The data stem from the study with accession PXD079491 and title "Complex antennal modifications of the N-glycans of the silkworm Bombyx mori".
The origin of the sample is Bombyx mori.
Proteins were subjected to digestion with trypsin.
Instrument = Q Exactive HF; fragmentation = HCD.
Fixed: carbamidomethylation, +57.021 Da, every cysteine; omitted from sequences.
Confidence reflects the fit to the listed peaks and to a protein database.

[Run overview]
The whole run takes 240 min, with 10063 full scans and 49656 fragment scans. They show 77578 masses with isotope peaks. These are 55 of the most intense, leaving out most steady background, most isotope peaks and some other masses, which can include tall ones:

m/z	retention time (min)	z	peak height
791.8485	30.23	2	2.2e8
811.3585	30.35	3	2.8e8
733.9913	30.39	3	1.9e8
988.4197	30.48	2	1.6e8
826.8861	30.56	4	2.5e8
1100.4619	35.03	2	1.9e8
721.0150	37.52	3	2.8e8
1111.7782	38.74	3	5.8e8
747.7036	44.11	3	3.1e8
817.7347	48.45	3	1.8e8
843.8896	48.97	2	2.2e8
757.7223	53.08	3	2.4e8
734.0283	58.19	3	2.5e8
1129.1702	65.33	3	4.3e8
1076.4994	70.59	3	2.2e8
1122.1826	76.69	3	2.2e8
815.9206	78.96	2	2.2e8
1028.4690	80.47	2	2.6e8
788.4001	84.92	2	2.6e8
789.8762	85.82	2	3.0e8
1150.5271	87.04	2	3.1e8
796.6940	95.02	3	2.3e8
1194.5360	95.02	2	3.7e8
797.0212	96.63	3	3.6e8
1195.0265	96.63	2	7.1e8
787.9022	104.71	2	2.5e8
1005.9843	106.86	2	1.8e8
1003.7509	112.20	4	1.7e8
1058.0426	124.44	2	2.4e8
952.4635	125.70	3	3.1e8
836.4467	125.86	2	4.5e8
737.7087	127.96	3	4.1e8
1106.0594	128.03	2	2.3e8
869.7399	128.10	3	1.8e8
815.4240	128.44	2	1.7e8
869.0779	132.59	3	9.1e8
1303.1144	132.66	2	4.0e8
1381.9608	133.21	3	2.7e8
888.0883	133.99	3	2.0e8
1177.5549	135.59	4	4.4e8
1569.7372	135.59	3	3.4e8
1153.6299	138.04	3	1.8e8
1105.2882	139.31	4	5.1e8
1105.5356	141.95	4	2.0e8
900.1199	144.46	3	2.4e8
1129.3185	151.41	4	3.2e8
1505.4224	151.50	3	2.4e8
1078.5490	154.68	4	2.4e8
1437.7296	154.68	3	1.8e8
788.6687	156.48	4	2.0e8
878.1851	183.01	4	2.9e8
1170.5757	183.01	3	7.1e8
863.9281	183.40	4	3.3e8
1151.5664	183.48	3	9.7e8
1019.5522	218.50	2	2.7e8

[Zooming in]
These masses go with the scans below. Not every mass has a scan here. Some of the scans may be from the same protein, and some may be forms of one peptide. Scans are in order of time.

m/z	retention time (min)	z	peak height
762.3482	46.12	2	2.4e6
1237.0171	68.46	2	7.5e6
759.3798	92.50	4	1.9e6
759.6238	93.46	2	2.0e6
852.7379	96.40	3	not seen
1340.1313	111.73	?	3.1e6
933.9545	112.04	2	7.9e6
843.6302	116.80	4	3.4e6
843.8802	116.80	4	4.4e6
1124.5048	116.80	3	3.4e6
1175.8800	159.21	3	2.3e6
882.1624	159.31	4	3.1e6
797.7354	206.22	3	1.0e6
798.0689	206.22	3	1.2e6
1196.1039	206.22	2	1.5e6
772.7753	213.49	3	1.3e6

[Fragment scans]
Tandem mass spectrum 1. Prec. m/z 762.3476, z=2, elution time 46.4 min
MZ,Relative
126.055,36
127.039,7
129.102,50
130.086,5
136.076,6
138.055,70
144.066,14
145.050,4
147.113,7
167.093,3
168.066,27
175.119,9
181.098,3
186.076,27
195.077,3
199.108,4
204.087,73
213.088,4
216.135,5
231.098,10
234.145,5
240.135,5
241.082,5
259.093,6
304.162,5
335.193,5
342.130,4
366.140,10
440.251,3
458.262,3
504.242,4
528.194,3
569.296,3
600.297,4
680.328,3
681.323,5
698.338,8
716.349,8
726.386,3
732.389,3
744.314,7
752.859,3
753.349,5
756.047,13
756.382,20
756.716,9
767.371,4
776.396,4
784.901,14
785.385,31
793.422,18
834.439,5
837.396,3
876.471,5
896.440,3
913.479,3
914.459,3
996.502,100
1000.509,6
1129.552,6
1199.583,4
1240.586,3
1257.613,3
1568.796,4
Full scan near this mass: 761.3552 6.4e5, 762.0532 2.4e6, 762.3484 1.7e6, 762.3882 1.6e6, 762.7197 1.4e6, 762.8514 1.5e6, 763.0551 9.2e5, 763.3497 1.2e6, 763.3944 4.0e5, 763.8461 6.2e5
Ranking: no peptide assigned

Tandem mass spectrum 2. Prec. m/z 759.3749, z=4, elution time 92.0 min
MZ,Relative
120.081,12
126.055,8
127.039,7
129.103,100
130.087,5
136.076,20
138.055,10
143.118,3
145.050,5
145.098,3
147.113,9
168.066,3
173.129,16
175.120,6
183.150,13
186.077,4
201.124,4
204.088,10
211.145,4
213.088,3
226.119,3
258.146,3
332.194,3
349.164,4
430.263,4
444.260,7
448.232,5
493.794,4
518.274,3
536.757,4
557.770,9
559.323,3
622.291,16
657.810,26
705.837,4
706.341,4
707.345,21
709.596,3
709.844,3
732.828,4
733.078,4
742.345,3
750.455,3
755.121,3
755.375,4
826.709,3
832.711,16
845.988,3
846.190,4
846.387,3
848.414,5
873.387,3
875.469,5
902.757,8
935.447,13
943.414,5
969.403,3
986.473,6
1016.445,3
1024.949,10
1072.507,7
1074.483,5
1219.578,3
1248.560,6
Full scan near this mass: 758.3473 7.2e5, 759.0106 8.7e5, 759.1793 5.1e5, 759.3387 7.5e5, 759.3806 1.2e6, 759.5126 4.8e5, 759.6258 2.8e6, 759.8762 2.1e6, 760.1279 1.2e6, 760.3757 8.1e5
Ranking: {"SLKPIPGGHVYGESEYTFHSSSDINGQK": "99%"}
Fragment annotation: 129.103 y1-H2O+; 136.076 Imm-Y; 173.129 a2+; 832.711 y23+++; 935.447 y9+; 120.081 Imm-F; 1024.949 y18++; 147.113 y1+; 902.757 y25+++; 444.260 b9++; 1072.507 y10+; 1248.560 y23++; 848.414 y8+; 130.087 y1-NH3+; 1074.483 y19++; 943.414 y17++; 448.232 int(PGGHV); 201.124 b2+; 493.794 b10++; 349.164 int(PGGH); 536.757 y10++; 755.375 parent-NH3++++ isotope; 742.345 y13++; 559.323 y5+; 755.121 parent-NH3++++; 1016.445 y18-NH3++; 332.194 y3+; 258.146 y2-NH3+; 1219.578 y11+; 750.455 b8+

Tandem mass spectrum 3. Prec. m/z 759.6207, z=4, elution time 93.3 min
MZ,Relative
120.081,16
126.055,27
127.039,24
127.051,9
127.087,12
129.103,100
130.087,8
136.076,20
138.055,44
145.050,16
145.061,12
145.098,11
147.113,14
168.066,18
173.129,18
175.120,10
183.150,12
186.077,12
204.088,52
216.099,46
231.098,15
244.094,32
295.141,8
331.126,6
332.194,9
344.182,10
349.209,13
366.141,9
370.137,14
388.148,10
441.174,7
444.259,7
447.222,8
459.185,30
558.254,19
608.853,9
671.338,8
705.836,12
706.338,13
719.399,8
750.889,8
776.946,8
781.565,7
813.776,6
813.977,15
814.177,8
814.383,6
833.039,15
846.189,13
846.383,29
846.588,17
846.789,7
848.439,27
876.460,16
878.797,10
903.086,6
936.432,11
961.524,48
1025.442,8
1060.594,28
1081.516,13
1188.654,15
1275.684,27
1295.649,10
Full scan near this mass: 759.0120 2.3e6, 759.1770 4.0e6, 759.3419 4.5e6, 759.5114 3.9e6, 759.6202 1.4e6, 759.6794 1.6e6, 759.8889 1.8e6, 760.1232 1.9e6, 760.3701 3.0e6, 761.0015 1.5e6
Compared with scan 2, the neutral mass is about 0.98 Da heavier. The peaks in common include that scan's b9++, y1+ and y3+. Moved by the same mass, divided by the ion's charge: that scan's y9+ to 936.432, y18++ to 1025.442, y23+++ to 833.039, y25+++ to 903.086.
Ranking: {"SLKPIPGGHVYGESEYTFHSSSDIN(+0.98)GQK": "90%"}
Fragment annotation: 129.103 y1-H2O+; 136.076 Imm-Y; 173.129 a2+; 120.081 Imm-F; 833.039 y23+++; 1188.654 b12-H2O+; 147.113 y1+; 936.432 y9+; 332.194 y3+; 1025.442 y18++; 130.087 y1-NH3+; 447.222 y4+; 444.259 b9++; 903.086 y25+++

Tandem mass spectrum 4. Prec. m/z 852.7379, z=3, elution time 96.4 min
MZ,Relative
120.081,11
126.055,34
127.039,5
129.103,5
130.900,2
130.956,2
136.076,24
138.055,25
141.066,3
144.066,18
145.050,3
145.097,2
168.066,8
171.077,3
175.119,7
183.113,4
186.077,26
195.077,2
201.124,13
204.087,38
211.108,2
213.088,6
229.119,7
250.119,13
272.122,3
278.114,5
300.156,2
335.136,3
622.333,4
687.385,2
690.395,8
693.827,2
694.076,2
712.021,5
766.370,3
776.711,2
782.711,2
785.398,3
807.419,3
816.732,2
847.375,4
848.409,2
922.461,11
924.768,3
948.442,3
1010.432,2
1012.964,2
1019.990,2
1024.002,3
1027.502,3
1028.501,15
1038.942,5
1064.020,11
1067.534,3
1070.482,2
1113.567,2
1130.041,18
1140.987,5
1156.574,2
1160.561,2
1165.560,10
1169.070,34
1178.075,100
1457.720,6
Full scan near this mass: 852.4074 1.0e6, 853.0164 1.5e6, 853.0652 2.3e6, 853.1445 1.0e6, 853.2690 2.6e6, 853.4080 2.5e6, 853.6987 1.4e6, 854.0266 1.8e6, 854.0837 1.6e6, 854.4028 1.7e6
Ranking: no reliable match

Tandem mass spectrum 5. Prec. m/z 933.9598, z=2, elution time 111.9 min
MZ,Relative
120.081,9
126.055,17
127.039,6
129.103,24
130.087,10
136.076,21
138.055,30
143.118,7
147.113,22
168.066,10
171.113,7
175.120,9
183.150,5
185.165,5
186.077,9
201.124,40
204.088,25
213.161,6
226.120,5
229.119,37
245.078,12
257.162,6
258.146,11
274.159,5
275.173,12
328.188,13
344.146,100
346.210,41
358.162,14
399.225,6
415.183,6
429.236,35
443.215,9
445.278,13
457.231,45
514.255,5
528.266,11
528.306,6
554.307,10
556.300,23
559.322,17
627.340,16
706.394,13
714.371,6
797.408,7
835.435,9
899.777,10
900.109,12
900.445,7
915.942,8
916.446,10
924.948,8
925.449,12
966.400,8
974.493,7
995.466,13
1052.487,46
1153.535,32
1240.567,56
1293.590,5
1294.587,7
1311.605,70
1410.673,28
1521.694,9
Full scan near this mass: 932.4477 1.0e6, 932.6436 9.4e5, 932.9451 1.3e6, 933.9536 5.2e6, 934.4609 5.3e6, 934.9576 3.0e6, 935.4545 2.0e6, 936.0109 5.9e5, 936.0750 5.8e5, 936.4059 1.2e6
Ranking: {"VEDIVASTGCEFNVAQK": "99%"}
Fragment annotation: 344.146 b3+; 1311.605 y12+; 1240.567 y11+; 1052.487 y9+; 457.231 b4+; 346.210 y3+; 201.124 a2+; 229.119 b2+; 429.236 a4+; 1153.535 y10+; 1410.673 y13+; 129.103 y1-H2O+; 556.300 b5+; 147.113 y1+; 559.322 y5+; 627.340 b6+; 358.162 int(EDI); 445.278 y4+; 995.466 y8+; 706.394 y6+; 328.188 int(DIV); 275.173 y2+; 245.078 int(ED); 925.449 parent-H2O++ isotope; 258.146 y2-NH3+; 130.087 y1-NH3+; 835.435 y7+; 120.081 Imm-F; 1521.694 b14+; 924.948 parent-H2O++; 797.408 b8-H2O+; 171.113 int(VA); 1294.587 y12-NH3+; 143.118 int(VA-CO); 528.306 a5+; 714.371 b7+; 399.225 int(DIVA); 257.162 y2-H2O+; 213.161 int(IV); 185.165 int(IV-CO); 1293.590 y12-H2O+

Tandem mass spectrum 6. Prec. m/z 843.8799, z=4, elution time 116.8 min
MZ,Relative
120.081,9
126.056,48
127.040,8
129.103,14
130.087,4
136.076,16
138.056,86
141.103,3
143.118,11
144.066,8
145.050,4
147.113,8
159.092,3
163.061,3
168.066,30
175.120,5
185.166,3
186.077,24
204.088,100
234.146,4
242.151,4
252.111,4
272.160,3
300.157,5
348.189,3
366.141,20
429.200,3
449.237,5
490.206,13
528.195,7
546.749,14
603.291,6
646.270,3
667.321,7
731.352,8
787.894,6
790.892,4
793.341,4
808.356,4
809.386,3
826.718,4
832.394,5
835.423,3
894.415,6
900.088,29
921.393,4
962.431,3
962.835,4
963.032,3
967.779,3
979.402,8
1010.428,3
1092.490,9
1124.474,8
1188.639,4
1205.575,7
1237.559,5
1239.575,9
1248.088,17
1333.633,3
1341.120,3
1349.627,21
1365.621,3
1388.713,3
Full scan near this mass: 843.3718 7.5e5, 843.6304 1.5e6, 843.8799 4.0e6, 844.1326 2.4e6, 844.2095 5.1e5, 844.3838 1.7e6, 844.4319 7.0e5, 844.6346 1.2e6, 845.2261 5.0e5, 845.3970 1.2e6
Ranking: {"NHHEQFGELLQQLNDNETNSK, glycosylated (about 876 Da of glycan, composition uncertain), taking the precursor as the M+1 isotope peak": "90%"}
Fragment annotation: 204.088 HexNAc; 138.056 HexNAc fragment; 168.066 HexNAc-2H2O; 900.088 Y1+++; 186.077 HexNAc-H2O; 1349.627 Y1++; 366.141 HexHexNAc; 1248.088 Y0++; 546.749 b9++; 129.103 y1-H2O+; 490.206 b8++; 1092.490 b9+; 120.081 Imm-F; 979.402 b8+; 144.066 HexNAc fragment; 731.352 b12++; 147.113 y1+; 667.321 b11++; 1205.575 b10+; 528.195 Hex2HexNAc; 603.291 b10++; 787.894 b13++; 832.394 Y0+++; 300.157 int(GEL); 449.237 y4+; 130.087 y1-NH3+; 234.146 y2+; 252.111 b2+; 793.341 b6+; 921.393 y8+; 242.151 int(LQ); 1333.633 b11+; 348.189 y3+; 967.779 Y2+++; 646.270 b5+

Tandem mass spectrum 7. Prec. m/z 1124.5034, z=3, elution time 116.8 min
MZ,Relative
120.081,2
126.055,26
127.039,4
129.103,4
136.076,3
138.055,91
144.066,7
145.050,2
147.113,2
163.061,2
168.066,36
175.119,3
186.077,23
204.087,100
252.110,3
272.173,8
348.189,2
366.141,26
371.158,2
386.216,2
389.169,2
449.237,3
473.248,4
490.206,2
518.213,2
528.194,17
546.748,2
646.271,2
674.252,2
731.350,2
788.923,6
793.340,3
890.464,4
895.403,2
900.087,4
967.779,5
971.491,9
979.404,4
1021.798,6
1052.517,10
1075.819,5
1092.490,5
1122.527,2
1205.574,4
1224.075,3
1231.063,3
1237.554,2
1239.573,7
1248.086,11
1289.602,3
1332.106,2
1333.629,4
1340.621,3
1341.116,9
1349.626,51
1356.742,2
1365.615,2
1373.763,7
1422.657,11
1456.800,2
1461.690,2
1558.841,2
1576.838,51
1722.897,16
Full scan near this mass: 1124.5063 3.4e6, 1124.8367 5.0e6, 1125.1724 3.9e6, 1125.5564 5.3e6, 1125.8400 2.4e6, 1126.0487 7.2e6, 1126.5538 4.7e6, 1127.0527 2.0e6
Ranking: {"NHHEQFGELLQQLNDN(+876.32)ETNSK": "90%"}
Fragment annotation: 204.087 HexNAc; 138.055 HexNAc fragment; 1349.626 Y1++; 168.066 HexNAc-2H2O; 366.141 HexHexNAc; 186.077 HexNAc-H2O; 528.194 Hex2HexNAc; 1248.086 Y0++; 1422.657 Y1+Fuc++; 144.066 HexNAc fragment; 1021.798 Y3+++; 1075.819 Y4+++; 967.779 Y2+++; 1092.490 b9+; 900.087 Y1+++; 129.103 y1-H2O+; 1205.574 b10+; 1333.629 b11+; 979.404 b8+; 252.110 b2+; 449.237 y4+; 793.340 b6+; 646.271 b5+; 120.081 Imm-F; 546.748 b9++; 518.213 b4+; 389.169 b3+; 490.206 b8++; 1122.527 y19++; 1461.690 b12+; 348.189 y3+; 147.113 y1+; 371.158 b3-H2O+; 731.350 b12++

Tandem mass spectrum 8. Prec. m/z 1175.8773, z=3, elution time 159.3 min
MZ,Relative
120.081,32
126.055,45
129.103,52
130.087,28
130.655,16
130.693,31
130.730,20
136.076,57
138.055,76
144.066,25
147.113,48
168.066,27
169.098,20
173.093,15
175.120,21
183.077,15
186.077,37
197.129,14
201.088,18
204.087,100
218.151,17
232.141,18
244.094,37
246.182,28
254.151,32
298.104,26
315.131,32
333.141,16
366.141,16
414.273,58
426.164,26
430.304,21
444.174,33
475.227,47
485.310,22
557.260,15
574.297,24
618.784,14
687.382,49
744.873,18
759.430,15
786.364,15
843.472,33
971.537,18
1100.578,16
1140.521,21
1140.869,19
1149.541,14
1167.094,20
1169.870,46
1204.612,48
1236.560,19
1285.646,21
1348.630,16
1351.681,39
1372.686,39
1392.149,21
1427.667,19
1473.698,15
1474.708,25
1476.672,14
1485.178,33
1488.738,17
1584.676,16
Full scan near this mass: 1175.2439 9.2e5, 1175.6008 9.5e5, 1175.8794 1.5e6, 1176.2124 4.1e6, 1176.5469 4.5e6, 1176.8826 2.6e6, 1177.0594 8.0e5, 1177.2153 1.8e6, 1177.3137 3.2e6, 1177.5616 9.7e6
Ranking: {"EADQIDASSGAHEAYLDYTHFGSSVDEAEALVK": "90%"}
Fragment annotation: 136.076 Imm-Y; 129.103 y1-H2O+; 1204.612 y12+; 147.113 y1+; 1169.870 parent-H2O+++; 1351.681 y13+; 444.174 b4+; 1485.178 y28++; 315.131 int(ADQ); 120.081 Imm-F; 130.087 y1-NH3+; 246.182 y2+; 426.164 b4-H2O+; 298.104 b3-H2O+; 574.297 y11++; 1392.149 y26++; 430.304 y4+; 1427.667 y27++; 201.088 b2+; 744.873 y14++; 1488.738 y14+; 1348.630 y25++; 173.093 a2+; 183.077 b2-H2O+; 557.260 b5+; 759.430 y7+; 1476.672 y28-NH3++

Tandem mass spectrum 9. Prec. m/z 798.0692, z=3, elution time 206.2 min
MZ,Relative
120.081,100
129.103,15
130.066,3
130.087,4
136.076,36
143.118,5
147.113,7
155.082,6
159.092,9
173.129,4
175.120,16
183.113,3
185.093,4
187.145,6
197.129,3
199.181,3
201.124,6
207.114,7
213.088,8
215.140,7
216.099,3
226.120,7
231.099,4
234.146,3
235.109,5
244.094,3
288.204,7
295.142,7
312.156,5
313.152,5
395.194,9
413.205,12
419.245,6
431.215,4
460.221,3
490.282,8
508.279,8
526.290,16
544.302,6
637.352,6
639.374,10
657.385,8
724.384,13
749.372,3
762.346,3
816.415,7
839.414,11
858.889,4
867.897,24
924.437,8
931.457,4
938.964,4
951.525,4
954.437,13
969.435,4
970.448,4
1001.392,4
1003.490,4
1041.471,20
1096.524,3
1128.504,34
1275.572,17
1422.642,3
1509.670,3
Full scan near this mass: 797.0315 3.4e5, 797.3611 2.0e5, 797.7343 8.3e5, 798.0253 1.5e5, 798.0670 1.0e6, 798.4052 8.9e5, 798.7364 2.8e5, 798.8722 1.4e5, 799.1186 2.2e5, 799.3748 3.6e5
Ranking: {"ETVTILPGASFFSSDDSFAMIR at M+1": "99%"}
Fragment annotation: 120.081 Imm-F; 1128.504 y10+; 867.897 y16++; 1041.471 y9+; 1275.572 y11+; 175.120 y1+; 526.290 b5-H2O+; 954.437 y8+; 724.384 y6+; 413.205 b4-H2O+; 839.414 y7+; 639.374 b6-H2O+; 657.385 b6+; 924.437 y17++; 213.088 b2-H2O+; 490.282 y4+; 226.120 int(PGA); 207.114 int(SF-CO); 215.140 int(TI); 288.204 y2+; 155.082 int(PG); 201.124 int(TV); 544.302 b5+; 637.352 y5+; 187.145 int(TI-CO); 419.245 y3+; 235.109 int(SF); 312.156 b3-H2O+; 313.152 int(PGAS); 858.889 y16-H2O++; 231.099 b2+; 431.215 b4+; 173.129 int(TV-CO); 951.525 b10-H2O+; 197.129 int(TI-H2O); 216.099 int(GAS); 1509.670 y13+; 1422.642 y12+; 183.113 int(TV-H2O); 460.221 int(PGASF)

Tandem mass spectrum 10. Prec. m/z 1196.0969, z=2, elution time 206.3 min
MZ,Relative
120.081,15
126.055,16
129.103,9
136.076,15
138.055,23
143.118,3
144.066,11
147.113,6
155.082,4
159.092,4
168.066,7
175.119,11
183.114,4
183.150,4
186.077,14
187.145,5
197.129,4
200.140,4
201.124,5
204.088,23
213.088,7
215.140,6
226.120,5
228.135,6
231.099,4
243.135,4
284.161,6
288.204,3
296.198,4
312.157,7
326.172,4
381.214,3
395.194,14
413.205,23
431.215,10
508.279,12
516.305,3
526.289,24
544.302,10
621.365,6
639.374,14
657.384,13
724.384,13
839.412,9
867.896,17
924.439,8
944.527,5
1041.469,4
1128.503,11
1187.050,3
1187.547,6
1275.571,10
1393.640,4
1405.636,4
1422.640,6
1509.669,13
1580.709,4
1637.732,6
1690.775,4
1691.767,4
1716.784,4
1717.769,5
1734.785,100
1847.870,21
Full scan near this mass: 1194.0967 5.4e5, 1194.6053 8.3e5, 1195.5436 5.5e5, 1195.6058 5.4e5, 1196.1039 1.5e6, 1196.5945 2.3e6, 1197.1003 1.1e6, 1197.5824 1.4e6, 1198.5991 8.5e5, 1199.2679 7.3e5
Ranking: {"ETVTILPGASFFSSDDSFAMIR": "99%"}
Fragment annotation: 1734.785 y16+; 526.289 b5-H2O+; 413.205 b4-H2O+; 1847.870 y17+; 867.896 y16++; 120.081 Imm-F; 639.374 b6-H2O+; 724.384 y6+; 657.384 b6+; 1509.669 y13+; 1128.503 y10+; 175.119 y1+; 1275.571 y11+; 431.215 b4+; 544.302 b5+; 839.412 y7+; 924.439 y17++; 312.157 b3-H2O+; 213.088 b2-H2O+; 1637.732 y15+; 1422.640 y12+; 215.140 int(TI); 226.120 int(PGA); 201.124 int(TV); 187.145 int(TI-CO); 1717.769 y16-NH3+; 1041.469 y9+; 197.129 int(TI-H2O); 155.082 int(PG); 183.114 int(TV-H2O); 1716.784 y16-H2O+; 231.099 b2+; 1580.709 y14+; 516.305 a5+; 288.204 y2+

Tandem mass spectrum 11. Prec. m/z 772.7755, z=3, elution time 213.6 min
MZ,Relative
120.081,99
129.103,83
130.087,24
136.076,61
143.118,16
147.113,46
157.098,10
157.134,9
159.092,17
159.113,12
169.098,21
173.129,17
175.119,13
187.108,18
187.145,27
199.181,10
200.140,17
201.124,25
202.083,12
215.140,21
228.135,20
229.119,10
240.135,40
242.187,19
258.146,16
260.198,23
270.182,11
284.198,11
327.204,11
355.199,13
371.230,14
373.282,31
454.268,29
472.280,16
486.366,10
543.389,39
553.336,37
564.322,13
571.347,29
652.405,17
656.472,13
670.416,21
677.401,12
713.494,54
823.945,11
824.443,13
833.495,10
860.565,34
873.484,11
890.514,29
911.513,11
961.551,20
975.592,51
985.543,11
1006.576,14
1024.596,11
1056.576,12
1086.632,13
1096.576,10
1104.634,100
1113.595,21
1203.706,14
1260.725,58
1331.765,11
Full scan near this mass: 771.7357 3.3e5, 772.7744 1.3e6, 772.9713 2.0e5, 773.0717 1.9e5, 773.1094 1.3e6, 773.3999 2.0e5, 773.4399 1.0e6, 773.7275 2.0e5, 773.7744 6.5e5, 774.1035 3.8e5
Ranking: {"VSALTVVSNNAGVEDFGLGILLK": "99%"}
Fragment annotation: 1104.634 y10+; 120.081 Imm-F; 129.103 y1-H2O+; 1260.725 y12+; 713.494 y7+; 975.592 y9+; 147.113 y1+; 240.135 b3-H2O+; 543.389 y5+; 553.336 b6-H2O+; 860.565 y8+; 373.282 y3+; 571.347 b6+; 454.268 b5-H2O+; 187.145 y3++; 201.124 int(TV); 130.087 y1-NH3+; 260.198 y2+; 670.416 b7+; 1113.595 b12+; 215.140 int(LT); 169.098 b2-H2O+; 228.135 int(AGV); 242.187 y2-H2O+; 187.108 b2+; 652.405 b7-H2O+; 173.129 int(TV-CO); 258.146 b3+; 472.280 b5+; 371.230 b4+; 1203.706 y11+; 824.443 y16++ isotope; 1086.632 y10-H2O+; 656.472 y6+; 159.113 a2+; 202.083 int(SN); 1056.576 b11+; 873.484 y17++; 823.945 y16++; 985.543 b10+; 1331.765 y13+; 284.198 int(LGI); 486.366 y4+; 157.098 int(GV); 1096.576 b12-NH3+; 229.119 int(VE)

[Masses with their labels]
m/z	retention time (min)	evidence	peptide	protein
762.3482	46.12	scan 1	no label	-
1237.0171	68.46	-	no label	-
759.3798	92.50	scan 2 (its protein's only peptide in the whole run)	SLKPIPGGHVYGESEYTFHSSSDINGQK	Cuticle protein (A0A8R2API4) (rests on one peptide)
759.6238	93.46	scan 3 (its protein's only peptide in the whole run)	SLKPIPGGHVYGESEYTFHSSSDIN(+0.98)GQK	Cuticle protein (A0A8R2API4) (rests on one peptide)
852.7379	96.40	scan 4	no label	-
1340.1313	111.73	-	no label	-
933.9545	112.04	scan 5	VEDIVASTGCEFNVAQK	Succinyl-CoA:3-ketoacid-coenzyme A transferase (A0A8R2C940)
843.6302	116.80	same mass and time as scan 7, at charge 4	NHHEQFGELLQQLNDN(+876.32)ETNSK	Serpin domain-containing protein (A0A8R2LZA9)
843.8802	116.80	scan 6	NHHEQFGELLQQLNDNETNSK with an N-glycan of about 876 Da, composition not settled, taking the precursor as the M+1 isotope peak	Serpin domain-containing protein (A0A8R2LZA9)
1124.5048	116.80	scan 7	NHHEQFGELLQQLNDN(+876.32)ETNSK	Serpin domain-containing protein (A0A8R2LZA9)
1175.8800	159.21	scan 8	EADQIDASSGAHEAYLDYTHFGSSVDEAEALVK	Karst (A0A8R2M7B4)
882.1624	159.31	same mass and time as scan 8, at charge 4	EADQIDASSGAHEAYLDYTHFGSSVDEAEALVK	Karst (A0A8R2M7B4)
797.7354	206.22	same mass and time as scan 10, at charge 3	ETVTILPGASFFSSDDSFAMIR	Succinyl-CoA:3-ketoacid-coenzyme A transferase (A0A8R2C940)
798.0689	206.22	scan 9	ETVTILPGASFFSSDDSFAMIR at M+1	Succinyl-CoA:3-ketoacid-coenzyme A transferase (A0A8R2C940)
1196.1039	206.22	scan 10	ETVTILPGASFFSSDDSFAMIR	Succinyl-CoA:3-ketoacid-coenzyme A transferase (A0A8R2C940)
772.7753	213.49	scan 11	VSALTVVSNNAGVEDFGLGILLK	Succinyl-CoA:3-ketoacid-coenzyme A transferase (A0A8R2C940)

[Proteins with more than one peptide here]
- Scans 5, 9, 10 and 11: 3 peptides of Succinyl-CoA:3-ketoacid-coenzyme A transferase (A0A8R2C940). These scans cover residues 78-100, 359-380 and 485-501 of its 516 residues.